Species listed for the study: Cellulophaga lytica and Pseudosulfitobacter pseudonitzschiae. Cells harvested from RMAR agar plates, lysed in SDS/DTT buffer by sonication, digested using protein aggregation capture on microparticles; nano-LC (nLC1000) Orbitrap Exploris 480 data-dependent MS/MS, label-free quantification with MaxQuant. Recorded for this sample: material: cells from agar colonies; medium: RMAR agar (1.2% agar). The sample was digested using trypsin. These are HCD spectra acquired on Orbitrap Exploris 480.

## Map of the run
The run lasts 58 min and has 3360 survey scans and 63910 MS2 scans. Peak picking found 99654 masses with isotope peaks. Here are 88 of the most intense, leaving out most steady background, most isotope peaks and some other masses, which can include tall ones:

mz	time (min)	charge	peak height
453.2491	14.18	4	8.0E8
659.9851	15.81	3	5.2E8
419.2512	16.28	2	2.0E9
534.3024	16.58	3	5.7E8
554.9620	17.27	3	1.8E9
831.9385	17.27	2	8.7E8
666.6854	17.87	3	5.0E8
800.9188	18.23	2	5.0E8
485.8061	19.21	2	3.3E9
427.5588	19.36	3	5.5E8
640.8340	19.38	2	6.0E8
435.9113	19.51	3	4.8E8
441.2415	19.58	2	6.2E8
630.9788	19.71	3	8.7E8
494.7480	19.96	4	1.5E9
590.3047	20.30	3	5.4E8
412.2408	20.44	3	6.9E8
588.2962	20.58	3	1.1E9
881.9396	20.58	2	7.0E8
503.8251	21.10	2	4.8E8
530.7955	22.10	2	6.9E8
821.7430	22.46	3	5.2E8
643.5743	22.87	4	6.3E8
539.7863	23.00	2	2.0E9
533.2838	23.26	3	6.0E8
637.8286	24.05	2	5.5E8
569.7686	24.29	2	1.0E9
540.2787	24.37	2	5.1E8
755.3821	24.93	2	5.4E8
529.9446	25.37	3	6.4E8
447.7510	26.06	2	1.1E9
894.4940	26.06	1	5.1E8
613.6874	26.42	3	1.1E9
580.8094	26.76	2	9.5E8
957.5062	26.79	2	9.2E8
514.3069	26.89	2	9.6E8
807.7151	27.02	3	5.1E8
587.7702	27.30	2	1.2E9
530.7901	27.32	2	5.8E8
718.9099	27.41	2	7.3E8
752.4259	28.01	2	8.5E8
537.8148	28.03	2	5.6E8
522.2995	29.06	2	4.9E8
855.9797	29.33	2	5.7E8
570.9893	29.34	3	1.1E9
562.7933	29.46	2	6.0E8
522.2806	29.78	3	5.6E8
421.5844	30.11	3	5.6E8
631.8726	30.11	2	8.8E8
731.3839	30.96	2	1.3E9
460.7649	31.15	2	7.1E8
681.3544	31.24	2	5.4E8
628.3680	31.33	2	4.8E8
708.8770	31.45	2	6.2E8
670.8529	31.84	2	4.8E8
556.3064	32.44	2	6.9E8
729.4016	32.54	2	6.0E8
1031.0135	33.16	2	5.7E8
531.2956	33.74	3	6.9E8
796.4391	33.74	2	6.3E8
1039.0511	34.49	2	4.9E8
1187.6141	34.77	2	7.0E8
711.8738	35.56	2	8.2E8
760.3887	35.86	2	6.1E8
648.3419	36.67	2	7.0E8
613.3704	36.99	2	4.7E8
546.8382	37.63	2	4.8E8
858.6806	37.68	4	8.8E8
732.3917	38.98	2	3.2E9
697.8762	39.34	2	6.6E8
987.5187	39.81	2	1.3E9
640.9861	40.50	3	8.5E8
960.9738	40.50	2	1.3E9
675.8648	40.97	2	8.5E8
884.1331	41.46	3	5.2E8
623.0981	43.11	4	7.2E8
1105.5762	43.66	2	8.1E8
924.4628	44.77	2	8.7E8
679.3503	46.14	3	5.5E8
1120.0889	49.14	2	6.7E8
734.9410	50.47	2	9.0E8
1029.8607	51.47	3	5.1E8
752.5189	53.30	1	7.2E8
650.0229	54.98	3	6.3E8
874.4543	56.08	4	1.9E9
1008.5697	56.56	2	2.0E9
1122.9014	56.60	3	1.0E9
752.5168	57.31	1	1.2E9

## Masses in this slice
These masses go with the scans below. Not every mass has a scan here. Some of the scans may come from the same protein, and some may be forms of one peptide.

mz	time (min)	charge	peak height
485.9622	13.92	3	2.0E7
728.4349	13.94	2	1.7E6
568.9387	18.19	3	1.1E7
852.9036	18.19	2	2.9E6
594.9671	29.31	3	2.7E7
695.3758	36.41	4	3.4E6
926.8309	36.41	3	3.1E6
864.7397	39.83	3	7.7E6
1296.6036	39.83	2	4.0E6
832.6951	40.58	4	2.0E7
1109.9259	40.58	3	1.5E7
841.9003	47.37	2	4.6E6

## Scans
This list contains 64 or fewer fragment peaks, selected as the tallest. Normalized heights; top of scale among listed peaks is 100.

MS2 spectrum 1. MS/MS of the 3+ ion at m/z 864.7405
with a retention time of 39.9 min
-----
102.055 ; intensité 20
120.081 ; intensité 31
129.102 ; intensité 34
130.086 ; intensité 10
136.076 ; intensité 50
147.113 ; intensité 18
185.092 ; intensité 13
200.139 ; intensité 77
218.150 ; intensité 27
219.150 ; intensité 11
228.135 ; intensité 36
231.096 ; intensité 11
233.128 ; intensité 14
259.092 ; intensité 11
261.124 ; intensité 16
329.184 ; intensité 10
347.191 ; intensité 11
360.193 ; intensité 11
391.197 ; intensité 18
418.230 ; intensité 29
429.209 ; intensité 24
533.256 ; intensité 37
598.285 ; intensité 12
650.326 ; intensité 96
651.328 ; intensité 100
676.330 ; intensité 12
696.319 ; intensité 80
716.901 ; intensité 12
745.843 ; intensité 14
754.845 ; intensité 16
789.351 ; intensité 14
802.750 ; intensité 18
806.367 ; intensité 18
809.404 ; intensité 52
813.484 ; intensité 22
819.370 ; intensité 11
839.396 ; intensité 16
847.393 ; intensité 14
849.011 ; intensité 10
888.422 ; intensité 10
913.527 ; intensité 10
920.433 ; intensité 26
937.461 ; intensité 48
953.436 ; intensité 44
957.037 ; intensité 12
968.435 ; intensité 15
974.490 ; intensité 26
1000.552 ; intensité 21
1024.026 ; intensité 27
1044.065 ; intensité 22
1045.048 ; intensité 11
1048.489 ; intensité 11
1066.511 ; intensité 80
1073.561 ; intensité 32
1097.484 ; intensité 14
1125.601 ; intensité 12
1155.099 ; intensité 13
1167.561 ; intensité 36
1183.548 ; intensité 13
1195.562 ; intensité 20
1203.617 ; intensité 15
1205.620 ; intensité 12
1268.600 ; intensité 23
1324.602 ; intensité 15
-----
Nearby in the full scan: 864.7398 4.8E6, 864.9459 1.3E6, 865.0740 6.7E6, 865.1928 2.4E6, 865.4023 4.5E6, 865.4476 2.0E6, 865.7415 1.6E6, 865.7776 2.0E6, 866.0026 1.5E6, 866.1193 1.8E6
Proposed sequence: NLYDKGDFIEETTEQLYDAEAK
Probability correct: 0.99
From: Methionine--tRNA ligase (metG, F0RBD4)
Labelled peaks: imm E 102.06; imm F 120.08; y1-H2O 129.10; y1-NH3 130.09; imm Y 136.08; y1 147.11; a2 200.14; y2 218.15; b2 228.14; int. ET 231.10; int. EE 259.09; y3-H2O 329.18; y3 347.19; b3 391.20; y4 418.23; y5 533.26; b10²⁺ 598.29; y6 696.32; b13-H2O²⁺ 754.85; b7 806.37; y7 809.40; b14-H2O²⁺ 819.37; y8-NH3 920.43; y8 937.46; b8 953.44; b9 1066.51; y10 1167.56; b10 1195.56; y11 1268.60; b11 1324.60

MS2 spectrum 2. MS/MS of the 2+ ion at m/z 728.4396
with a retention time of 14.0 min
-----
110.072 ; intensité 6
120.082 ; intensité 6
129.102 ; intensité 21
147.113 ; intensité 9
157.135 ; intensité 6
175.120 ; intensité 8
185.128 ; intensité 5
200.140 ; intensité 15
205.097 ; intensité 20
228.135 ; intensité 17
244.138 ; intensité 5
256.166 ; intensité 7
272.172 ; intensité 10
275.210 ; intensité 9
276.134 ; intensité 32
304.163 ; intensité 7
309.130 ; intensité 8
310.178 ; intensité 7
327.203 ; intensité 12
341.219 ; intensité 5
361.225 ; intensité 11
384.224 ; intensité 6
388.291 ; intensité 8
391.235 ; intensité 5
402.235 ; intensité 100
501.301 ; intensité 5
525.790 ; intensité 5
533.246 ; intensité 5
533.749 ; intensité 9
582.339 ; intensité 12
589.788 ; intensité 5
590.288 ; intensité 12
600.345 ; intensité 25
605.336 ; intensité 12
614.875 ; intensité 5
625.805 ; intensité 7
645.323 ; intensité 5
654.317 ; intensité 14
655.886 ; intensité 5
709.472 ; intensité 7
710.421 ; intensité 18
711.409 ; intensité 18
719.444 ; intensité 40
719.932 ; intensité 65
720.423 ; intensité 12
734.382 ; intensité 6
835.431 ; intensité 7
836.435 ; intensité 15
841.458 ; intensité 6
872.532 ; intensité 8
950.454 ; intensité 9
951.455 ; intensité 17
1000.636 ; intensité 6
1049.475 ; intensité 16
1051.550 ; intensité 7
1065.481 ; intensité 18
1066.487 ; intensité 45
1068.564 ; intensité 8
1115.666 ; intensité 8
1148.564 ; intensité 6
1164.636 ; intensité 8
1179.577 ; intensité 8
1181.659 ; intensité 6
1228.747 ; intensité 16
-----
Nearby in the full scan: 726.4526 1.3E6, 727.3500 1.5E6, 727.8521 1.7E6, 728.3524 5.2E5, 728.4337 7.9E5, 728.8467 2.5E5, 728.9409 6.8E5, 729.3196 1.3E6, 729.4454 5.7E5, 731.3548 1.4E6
Proposed sequence: QVIDKYHAIIKK
Probability correct: 0.99
From: Methionine--tRNA ligase (metG, F0RBD4)
Labelled peaks: imm H 110.07; y1-H2O 129.10; y1 147.11; a2 200.14; b2 228.14; y2 275.21; b3 341.22; y3 388.29; b9-H2O²⁺ 525.79; b10-H2O²⁺ 582.34; y10²⁺ 614.88; y11-NH3²⁺ 655.89; y6 709.47; prec-H2O²⁺ 719.44; prec-NH3²⁺ 719.93; y7 872.53; y8 1000.64; b9-NH3 1051.55; b9 1068.56; y9 1115.67; b10-NH3 1164.64; b10 1181.66; y10 1228.75
Probably co-isolated: FGAIDDTEGGKTSR, charge 2, m/z 727.35; its peaks: y1 175.12; b2 205.10; b3 276.13; y6 605.34; y7 734.38; y8 835.43; y9 950.45; y10 1065.48

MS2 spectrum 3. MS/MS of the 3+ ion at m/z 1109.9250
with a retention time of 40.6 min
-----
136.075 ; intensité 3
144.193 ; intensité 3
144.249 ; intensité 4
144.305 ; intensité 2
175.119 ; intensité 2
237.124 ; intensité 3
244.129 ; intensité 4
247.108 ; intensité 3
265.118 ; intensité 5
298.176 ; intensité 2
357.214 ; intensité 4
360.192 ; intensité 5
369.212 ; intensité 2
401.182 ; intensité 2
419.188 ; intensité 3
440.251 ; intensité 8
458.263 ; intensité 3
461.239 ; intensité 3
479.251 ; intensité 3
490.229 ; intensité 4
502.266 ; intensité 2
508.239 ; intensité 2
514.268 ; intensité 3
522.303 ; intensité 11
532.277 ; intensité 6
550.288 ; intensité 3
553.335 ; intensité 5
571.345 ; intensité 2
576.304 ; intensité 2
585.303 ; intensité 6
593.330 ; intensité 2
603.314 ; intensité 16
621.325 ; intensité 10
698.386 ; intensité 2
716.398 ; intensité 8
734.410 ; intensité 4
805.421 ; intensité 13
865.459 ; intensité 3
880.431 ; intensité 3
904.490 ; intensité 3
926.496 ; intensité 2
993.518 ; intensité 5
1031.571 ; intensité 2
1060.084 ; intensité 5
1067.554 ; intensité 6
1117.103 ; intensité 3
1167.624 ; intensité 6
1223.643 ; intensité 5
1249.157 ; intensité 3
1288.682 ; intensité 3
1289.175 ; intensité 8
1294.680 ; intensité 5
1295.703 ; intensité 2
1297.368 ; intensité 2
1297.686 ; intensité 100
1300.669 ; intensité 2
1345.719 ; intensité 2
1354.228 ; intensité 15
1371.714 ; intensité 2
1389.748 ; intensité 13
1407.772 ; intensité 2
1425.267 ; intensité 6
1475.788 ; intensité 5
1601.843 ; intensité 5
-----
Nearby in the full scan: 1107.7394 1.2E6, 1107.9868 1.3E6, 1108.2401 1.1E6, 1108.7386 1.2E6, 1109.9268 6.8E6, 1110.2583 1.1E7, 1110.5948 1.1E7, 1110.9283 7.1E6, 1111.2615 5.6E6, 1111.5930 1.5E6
Proposed sequence: YTITAALPYTNGPIHIGHLAGVYVPADIYAR
Probability correct: 0.99
From: Methionine--tRNA ligase (metG, F0RBD4)
Labelled peaks: imm Y 136.08; y1 175.12; a2 237.12; int. TAA 244.13; b2-H2O 247.11; b2 265.12; int. ITAA 357.21; b3-H2O 360.19; b4-H2O 461.24; b4 479.25; y4 522.30; b5-H2O 532.28; b5 550.29; a6 593.33; b6-H2O 603.31; b6 621.33; b7-H2O 716.40; b7 734.41; y7 805.42; y8 904.49; y17²⁺ 926.50; y19²⁺ 1031.57; y20²⁺ 1060.08; y9 1067.55; y21²⁺ 1117.10; y22²⁺ 1167.62; y11 1223.64; y23²⁺ 1249.16; y24-H2O²⁺ 1288.68; y24-NH3²⁺ 1289.18; y12 1294.68; y24²⁺ 1297.69; y25-NH3²⁺ 1345.72; y25²⁺ 1354.23; y26²⁺ 1389.75; y13 1407.77; y27²⁺ 1425.27; y28²⁺ 1475.79; y15 1601.84

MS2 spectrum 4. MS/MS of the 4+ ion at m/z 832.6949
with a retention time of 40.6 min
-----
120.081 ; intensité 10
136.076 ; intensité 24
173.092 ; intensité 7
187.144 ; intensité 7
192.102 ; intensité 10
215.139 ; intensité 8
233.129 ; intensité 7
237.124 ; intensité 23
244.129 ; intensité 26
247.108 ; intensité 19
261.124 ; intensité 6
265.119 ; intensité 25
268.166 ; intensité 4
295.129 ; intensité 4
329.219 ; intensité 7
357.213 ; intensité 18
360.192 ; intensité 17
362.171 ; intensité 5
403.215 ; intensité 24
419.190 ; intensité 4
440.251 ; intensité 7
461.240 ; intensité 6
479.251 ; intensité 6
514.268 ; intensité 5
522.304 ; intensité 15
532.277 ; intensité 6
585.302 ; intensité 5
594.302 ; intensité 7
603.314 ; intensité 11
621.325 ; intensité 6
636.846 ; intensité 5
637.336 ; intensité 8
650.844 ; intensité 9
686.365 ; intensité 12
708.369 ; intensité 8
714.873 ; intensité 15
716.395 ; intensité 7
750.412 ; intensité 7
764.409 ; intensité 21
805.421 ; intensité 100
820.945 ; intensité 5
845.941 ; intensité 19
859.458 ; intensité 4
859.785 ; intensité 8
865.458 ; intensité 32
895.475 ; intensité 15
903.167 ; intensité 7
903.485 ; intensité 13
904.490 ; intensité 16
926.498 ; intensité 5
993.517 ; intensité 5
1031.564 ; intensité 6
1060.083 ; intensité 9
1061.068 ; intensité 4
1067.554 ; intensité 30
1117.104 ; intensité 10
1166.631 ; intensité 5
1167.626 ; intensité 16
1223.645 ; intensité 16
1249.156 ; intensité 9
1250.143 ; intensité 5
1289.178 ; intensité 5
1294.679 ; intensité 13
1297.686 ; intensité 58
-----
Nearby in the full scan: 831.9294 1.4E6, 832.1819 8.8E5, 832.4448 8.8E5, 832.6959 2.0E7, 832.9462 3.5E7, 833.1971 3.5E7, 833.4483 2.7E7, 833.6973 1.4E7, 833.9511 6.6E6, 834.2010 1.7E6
The same neutral mass as scan 3, at another charge and at about the same time. Shared peaks include that scan's y12, y17²⁺, y19²⁺, y20²⁺, y21²⁺, y22²⁺, y23²⁺ and y24²⁺.
Proposed sequence: YTITAALPYTNGPIHIGHLAGVYVPADIYAR
Probability correct: 0.99
From: Methionine--tRNA ligase (metG, F0RBD4)
Labelled peaks: imm Y 136.08; int. TA 173.09; int. TI-CO 187.14; int. TI 215.14; int. PY-CO 233.13; a2 237.12; int. TAA 244.13; b2-H2O 247.11; int. PY 261.12; b2 265.12; int. GPI 268.17; int. ITAA 357.21; b3-H2O 360.19; int. PYT 362.17; y7²⁺ 403.22; b4-H2O 461.24; b4 479.25; y4 522.30; b5-H2O 532.28; b6-H2O 603.31; b6 621.33; y5 637.34; y6 708.37; b7-H2O 716.40; y14-NH3²⁺ 764.41; y7 805.42; y24³⁺ 865.46; y8 904.49; y17²⁺ 926.50; y19²⁺ 1031.56; y20²⁺ 1060.08; y9 1067.55; y21²⁺ 1117.10; y10 1166.63; y22²⁺ 1167.63; y11 1223.65; y23²⁺ 1249.16; y24-NH3²⁺ 1289.18; y12 1294.68; y24²⁺ 1297.69

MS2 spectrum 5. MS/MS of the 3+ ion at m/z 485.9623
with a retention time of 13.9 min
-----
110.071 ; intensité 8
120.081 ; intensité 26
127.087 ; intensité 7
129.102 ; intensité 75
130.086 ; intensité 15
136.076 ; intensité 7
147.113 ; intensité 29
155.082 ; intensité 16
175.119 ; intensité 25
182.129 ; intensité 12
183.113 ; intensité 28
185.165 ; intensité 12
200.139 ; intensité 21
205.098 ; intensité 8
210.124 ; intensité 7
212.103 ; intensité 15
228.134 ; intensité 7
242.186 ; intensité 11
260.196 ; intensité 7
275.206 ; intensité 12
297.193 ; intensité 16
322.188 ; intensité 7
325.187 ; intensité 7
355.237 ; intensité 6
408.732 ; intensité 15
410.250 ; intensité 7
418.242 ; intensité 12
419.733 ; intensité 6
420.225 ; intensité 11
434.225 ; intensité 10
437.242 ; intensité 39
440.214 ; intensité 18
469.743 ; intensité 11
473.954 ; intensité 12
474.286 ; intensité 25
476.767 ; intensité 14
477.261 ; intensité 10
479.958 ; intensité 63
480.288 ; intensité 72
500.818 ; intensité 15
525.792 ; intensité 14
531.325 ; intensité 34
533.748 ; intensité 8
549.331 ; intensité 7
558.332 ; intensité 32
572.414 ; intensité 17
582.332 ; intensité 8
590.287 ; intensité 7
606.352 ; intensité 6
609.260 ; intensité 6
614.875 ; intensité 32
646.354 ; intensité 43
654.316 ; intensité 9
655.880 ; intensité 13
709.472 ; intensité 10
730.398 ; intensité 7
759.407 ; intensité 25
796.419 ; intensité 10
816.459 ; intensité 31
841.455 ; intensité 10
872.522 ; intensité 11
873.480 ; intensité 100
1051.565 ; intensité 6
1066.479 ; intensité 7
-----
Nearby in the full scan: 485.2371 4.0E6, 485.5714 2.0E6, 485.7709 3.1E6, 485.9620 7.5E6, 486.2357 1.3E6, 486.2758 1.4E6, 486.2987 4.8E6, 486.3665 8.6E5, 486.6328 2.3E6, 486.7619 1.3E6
The same neutral mass as scan 2, in a different charge state and at about the same time. The peaks in common include that scan's b2, y1, y2, y6 and y10²⁺.
Proposed sequence: QVIDKYHAIIKK
Probability correct: 0.99
From: Methionine--tRNA ligase (metG, F0RBD4)
Labelled peaks: imm H 110.07; y1-H2O 129.10; y1-NH3 130.09; imm Y 136.08; y1 147.11; a2 200.14; b2-H2O 210.12; b2 228.13; y2 275.21; int. HAI 322.19; y6²⁺ 355.24; y10³⁺ 410.25; b7-NH3²⁺ 434.23; b8-NH3²⁺ 469.74; prec-H2O³⁺ 479.96; prec-NH3³⁺ 480.29; y8²⁺ 500.82; b9-H2O²⁺ 525.79; y9-H2O²⁺ 549.33; y9²⁺ 558.33; y5 572.41; b10-H2O²⁺ 582.33; y10²⁺ 614.88; y6 709.47; b9-NH3 1051.57

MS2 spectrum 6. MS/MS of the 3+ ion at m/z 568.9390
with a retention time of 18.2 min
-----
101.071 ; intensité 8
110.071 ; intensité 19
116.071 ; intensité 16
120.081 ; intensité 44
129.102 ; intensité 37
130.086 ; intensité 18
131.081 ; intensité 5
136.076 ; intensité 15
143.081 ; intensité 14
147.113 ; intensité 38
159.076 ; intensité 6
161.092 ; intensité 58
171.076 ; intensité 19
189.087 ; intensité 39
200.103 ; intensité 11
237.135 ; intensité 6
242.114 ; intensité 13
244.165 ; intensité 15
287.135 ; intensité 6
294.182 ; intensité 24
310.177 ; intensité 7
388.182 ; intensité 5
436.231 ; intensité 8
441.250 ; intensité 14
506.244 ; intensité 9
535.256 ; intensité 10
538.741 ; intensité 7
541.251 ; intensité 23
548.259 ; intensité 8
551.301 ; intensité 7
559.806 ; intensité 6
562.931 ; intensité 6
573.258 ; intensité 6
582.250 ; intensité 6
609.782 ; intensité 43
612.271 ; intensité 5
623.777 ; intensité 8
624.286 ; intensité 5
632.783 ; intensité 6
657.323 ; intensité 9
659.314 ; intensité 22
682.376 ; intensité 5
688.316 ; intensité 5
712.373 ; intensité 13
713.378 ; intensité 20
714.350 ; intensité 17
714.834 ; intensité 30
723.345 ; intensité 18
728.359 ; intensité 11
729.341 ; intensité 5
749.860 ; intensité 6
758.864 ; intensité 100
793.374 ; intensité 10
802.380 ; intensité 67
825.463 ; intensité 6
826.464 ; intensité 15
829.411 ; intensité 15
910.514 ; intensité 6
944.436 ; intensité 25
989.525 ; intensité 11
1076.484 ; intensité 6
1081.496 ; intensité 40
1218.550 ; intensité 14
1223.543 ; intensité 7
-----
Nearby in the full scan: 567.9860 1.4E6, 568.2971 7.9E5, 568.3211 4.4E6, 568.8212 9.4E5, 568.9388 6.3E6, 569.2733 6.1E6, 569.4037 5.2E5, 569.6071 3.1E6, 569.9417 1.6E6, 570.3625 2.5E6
Proposed sequence: TSAQVHHDTASEFFK
Probability correct: 0.99
From: Methionine--tRNA ligase (metG, F0RBD4)
Labelled peaks: imm Q 101.07; imm H 110.07; imm F 120.08; y1-H2O 129.10; y1-NH3 130.09; int. SA-CO 131.08; y1 147.11; int. SA 159.08; a2 161.09; b2-H2O 171.08; b2 189.09; int. AQ 200.10; int. VH 237.14; b3-H2O 242.11; int. SAQ 287.14; y2 294.18; b4 388.18; int. AQVH 436.23; y3 441.25; y13³⁺ 506.24; y14³⁺ 535.26; y9²⁺ 541.25; prec-H2O³⁺ 562.93; y10²⁺ 609.78; b12-H2O²⁺ 623.78; b12²⁺ 632.78; y5 657.32; y11²⁺ 659.31; y12-NH3²⁺ 714.83; y12²⁺ 723.35; y6 728.36; y13-H2O²⁺ 749.86; y13²⁺ 758.86; y14-H2O²⁺ 793.37; y14²⁺ 802.38; y7 829.41; y8 944.44; y9 1081.50; y10 1218.55

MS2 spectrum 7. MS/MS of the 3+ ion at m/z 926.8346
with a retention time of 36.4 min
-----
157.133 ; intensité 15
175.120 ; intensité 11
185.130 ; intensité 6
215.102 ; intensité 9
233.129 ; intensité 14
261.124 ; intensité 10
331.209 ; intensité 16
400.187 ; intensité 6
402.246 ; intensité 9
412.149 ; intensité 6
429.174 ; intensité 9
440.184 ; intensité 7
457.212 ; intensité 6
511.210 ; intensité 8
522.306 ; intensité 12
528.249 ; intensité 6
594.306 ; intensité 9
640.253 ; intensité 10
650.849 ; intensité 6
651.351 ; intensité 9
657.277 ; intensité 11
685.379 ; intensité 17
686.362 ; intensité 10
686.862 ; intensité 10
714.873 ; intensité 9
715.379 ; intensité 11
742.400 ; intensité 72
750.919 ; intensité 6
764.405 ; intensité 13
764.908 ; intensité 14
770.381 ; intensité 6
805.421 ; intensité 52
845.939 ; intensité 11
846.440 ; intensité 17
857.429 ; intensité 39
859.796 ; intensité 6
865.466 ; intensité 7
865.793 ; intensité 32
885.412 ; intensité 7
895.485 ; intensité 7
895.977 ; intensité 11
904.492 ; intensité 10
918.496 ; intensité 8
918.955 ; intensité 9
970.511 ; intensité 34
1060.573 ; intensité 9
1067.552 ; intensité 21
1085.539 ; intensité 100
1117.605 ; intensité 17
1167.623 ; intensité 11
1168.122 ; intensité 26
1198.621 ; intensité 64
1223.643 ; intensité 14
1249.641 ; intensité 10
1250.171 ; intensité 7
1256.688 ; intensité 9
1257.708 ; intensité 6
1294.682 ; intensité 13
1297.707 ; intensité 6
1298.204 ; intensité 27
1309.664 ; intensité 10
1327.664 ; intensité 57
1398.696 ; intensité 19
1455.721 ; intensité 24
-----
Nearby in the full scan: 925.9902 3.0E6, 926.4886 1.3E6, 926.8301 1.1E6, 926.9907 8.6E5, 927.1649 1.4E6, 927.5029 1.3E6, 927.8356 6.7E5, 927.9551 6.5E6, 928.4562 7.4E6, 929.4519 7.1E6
Relative to scan 4, the neutral mass is about 549.27 Da lighter. Recurring here: scan 4's y4, y7, y8, y9, y11, y12 and y22²⁺.
Proposed sequence: ALPYTNGPIHIGHLAGVYVPADIYAR
Probability correct: 0.90
From: Methionine--tRNA ligase (metG, F0RBD4)
Labelled peaks: a2 157.13; y1 175.12; b2 185.13; y4 522.31; b13²⁺ 686.36; b13²⁺ 13C 686.86; y14-NH3²⁺ 764.41; y14-NH3²⁺ 13C 764.91; y7 805.42; y8 904.49; y9 1067.55; y22²⁺ 1167.62; y22²⁺ 13C 1168.12; y11 1223.64; y12 1294.68

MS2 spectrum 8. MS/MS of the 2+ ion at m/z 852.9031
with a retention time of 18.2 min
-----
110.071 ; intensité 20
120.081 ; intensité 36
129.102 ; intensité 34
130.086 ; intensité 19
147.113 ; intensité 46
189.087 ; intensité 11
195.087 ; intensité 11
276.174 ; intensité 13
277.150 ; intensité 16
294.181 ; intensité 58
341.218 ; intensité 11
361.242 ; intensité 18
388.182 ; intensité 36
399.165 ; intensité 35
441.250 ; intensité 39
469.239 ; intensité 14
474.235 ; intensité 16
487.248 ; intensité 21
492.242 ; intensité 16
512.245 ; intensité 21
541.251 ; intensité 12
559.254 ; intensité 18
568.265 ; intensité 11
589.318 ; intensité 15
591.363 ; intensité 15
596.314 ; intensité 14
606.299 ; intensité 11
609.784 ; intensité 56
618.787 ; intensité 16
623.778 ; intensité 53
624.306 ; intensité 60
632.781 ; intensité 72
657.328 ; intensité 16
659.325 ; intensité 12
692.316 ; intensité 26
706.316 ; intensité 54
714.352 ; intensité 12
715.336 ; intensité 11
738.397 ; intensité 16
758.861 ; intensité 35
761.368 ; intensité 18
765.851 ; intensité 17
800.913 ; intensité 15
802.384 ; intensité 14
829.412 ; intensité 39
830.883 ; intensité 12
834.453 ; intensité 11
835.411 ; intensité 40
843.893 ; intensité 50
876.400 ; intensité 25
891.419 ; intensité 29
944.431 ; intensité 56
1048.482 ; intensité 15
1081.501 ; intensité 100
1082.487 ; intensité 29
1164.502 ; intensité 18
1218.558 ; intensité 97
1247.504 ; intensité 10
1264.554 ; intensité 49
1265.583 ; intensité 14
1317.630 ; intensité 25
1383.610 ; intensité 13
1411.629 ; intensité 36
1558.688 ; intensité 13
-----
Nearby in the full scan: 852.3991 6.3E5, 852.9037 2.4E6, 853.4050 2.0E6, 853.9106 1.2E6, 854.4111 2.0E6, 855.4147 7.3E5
Same neutral mass as scan 6, at another charge and at about the same time. The peaks in common include scan 6's y8, y9, y9²⁺, y10, y10²⁺, y11²⁺, y13²⁺ and y14²⁺.
Proposed sequence: TSAQVHHDTASEFFK
Probability correct: 0.99
From: Methionine--tRNA ligase (metG, F0RBD4)
Labelled peaks: imm H 110.07; imm F 120.08; y1-H2O 129.10; y1-NH3 130.09; y1 147.11; b2 189.09; y2-NH3 277.15; y2 294.18; b4 388.18; y3 441.25; b5-H2O 469.24; b5 487.25; y9²⁺ 541.25; b11-H2O²⁺ 559.25; b11²⁺ 568.27; a6 596.31; b6-H2O 606.30; y10²⁺ 609.78; b12-H2O²⁺ 623.78; b6 624.31; b12²⁺ 632.78; y5 657.33; y11²⁺ 659.33; b13²⁺ 706.32; y12-H2O²⁺ 714.35; y13²⁺ 758.86; b7 761.37; y14²⁺ 802.38; y7 829.41; prec-H2O²⁺ 843.89; b8 876.40; y8 944.43; b10 1048.48; y9 1081.50; y10 1218.56; b12-NH3 1247.50; b12 1264.55; y11 1317.63; b13 1411.63; b14 1558.69

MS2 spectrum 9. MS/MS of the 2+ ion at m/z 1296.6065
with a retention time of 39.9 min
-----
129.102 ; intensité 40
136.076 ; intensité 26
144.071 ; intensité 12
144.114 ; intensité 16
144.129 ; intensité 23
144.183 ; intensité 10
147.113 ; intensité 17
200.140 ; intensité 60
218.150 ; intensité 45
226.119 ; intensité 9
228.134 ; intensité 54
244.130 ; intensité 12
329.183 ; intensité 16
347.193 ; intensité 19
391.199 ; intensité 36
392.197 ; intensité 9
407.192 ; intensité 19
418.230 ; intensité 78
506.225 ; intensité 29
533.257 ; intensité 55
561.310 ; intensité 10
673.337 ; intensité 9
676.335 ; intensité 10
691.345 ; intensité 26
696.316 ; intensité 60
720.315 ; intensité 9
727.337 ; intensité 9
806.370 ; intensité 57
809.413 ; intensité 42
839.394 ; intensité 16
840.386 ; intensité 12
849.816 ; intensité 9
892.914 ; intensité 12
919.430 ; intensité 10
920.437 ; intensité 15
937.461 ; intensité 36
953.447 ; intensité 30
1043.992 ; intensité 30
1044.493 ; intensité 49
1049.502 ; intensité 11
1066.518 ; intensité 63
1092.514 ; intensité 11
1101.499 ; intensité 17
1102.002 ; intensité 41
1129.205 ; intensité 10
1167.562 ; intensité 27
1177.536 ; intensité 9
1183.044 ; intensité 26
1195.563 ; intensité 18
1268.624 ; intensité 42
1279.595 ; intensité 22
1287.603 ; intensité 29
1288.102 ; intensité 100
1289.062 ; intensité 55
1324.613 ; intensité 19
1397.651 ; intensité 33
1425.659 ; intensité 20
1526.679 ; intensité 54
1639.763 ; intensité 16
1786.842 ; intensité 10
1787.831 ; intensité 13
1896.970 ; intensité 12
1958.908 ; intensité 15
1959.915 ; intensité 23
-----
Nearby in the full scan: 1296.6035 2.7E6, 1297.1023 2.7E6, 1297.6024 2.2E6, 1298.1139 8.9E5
The same neutral mass as scan 1, at another charge and at about the same time. Shared peaks include scan 1's y3, y4, y5, y6, y7, y8, y10 and y11.
Proposed sequence: NLYDKGDFIEETTEQLYDAEAK
Probability correct: 0.99
From: Methionine--tRNA ligase (metG, F0RBD4)
Labelled peaks: y1-H2O 129.10; imm Y 136.08; y1 147.11; a2 200.14; y2 218.15; b2 228.13; int. DK 244.13; y3-H2O 329.18; y3 347.19; b3 391.20; int. YDK 407.19; y4 418.23; b4 506.23; y5 533.26; b6-H2O 673.34; b6 691.35; y6 696.32; b7 806.37; y7 809.41; y8-NH3 920.44; y8 937.46; b8 953.45; y18²⁺ 1043.99; y18²⁺ 13C 1044.49; b9-NH3 1049.50; b9 1066.52; y19-H2O²⁺ 1092.51; y19²⁺ 1101.50; y19²⁺ 13C 1102.00; y10 1167.56; b10-H2O 1177.54; y20²⁺ 1183.04; b10 1195.56; y11 1268.62; prec-H2O²⁺ 1287.60; prec-NH3²⁺ 1288.10; b11 1324.61; y12 1397.65; b12 1425.66; b13 1526.68; y14 1639.76; y15 1786.84; y15 13C 1787.83; y17 1958.91; y17 13C 1959.92

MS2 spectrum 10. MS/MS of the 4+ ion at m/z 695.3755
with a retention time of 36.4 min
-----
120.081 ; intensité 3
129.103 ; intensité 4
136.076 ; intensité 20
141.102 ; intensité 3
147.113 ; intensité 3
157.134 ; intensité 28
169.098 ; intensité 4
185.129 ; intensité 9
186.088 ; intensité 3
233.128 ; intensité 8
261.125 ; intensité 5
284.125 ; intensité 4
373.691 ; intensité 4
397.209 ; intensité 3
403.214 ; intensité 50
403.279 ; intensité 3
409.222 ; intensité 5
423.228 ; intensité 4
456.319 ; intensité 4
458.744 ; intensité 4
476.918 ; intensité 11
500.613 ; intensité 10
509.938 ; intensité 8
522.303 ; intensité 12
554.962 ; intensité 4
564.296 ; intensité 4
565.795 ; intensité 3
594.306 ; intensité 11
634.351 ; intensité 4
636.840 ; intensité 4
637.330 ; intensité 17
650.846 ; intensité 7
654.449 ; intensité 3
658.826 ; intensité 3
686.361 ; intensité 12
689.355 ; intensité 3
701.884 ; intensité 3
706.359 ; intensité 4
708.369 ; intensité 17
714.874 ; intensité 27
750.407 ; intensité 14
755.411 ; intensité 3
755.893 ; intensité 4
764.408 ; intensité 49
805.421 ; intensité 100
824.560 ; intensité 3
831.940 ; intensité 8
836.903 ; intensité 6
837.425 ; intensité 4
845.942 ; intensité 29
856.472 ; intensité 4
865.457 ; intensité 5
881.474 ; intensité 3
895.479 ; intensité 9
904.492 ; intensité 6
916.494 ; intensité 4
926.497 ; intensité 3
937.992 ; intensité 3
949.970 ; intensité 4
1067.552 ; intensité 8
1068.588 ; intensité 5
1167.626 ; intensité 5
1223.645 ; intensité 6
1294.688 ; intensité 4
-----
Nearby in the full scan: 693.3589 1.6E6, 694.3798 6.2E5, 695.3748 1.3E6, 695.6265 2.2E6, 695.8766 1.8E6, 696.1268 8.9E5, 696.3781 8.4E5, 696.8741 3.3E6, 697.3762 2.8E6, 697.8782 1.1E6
Same neutral mass as scan 7, at another charge and at about the same time. Recurring here: that scan's b13²⁺, y4, y7, y8, y9, y11, y12 and y22²⁺.
Proposed sequence: ALPYTNGPIHIGHLAGVYVPADIYAR
Probability correct: 0.99
From: Methionine--tRNA ligase (metG, F0RBD4)
Labelled peaks: imm Y 136.08; int. PA-CO 141.10; a2 157.13; int. PA 169.10; b2 185.13; int. PY-CO 233.13; int. PY 261.13; int. PAD 284.13; int. PADI 397.21; y7²⁺ 403.21; y3 409.22; y4 522.30; y5 637.33; b13²⁺ 686.36; y6 708.37; y14-NH3²⁺ 764.41; y7 805.42; b17²⁺ 856.47; y24³⁺ 865.46; y8 904.49; y17²⁺ 926.50; b18²⁺ 937.99; y9 1067.55; y22²⁺ 1167.63; y11 1223.65; y12 1294.69

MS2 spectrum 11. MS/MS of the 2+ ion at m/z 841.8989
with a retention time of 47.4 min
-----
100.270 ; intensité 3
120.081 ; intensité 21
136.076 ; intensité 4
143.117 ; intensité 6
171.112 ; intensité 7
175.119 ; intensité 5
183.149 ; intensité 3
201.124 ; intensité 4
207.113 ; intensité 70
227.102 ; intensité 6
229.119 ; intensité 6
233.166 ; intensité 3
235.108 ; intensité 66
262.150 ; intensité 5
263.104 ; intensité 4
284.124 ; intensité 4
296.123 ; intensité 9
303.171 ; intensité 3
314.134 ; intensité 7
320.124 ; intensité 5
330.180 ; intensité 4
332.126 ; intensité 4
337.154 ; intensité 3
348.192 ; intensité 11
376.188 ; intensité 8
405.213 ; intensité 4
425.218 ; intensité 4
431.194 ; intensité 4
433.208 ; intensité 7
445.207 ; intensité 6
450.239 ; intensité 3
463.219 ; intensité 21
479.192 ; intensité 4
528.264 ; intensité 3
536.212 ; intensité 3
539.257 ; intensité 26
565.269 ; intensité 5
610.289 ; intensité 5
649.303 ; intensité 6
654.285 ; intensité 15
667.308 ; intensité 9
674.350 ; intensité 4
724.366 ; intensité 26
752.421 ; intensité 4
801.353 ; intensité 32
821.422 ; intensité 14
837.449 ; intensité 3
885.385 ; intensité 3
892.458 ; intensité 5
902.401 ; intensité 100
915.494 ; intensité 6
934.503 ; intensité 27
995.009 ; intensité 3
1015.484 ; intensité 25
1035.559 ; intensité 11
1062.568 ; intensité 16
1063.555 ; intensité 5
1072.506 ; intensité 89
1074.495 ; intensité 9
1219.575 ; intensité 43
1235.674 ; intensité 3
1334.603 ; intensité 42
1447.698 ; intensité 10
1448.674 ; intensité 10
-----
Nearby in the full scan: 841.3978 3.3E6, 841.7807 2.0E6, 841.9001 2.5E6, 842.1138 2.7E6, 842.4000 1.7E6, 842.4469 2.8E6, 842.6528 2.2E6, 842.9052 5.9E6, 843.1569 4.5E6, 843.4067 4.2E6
Proposed sequence: SFLDFGITFDNYSR selected as M+1
Probability correct: 0.99
From: Methionine--tRNA ligase (metG, F0RBD4)
Labelled peaks: imm F 120.08; imm Y 136.08; int. GI-CO 143.12; int. GI 171.11; y1 175.12; int. LD-CO 201.12; a2 207.11; int. LD 229.12; b2 235.11; y2 262.15; int. DF 263.10; int. DFG 320.12; b3-H2O 330.18; b3 348.19; int. FLD 376.19; y3 425.22; int. LDFG 433.21; b4-H2O 445.21; b4 463.22; y4 539.26; b5 610.29; b6-H2O 649.30; y5 654.29; b6 667.31; y6 801.35; y7 902.40; y8 1015.48; y9 1072.51; y10 1219.58; y11 1334.60; y12 1447.70

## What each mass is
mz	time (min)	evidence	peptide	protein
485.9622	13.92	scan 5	QVIDKYHAIIKK	metG
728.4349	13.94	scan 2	QVIDKYHAIIKK	metG
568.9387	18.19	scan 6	TSAQVHHDTASEFFK	metG
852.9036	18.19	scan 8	TSAQVHHDTASEFFK	metG
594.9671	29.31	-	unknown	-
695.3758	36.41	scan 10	ALPYTNGPIHIGHLAGVYVPADIYAR	metG
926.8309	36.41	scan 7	ALPYTNGPIHIGHLAGVYVPADIYAR	metG
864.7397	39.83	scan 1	NLYDKGDFIEETTEQLYDAEAK	metG
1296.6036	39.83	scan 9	NLYDKGDFIEETTEQLYDAEAK	metG
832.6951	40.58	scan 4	YTITAALPYTNGPIHIGHLAGVYVPADIYAR	metG
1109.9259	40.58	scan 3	YTITAALPYTNGPIHIGHLAGVYVPADIYAR	metG
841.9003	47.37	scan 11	SFLDFGITFDNYSR selected as M+1	metG

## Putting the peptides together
- Scans 1, 2, 3, 4, 5, 6, 7, 8, 9, 10 and 11: 6 peptides of Methionine--tRNA ligase (metG, F0RBD4). These scans cover residues 11-41 and 76-138 of its 692 residues.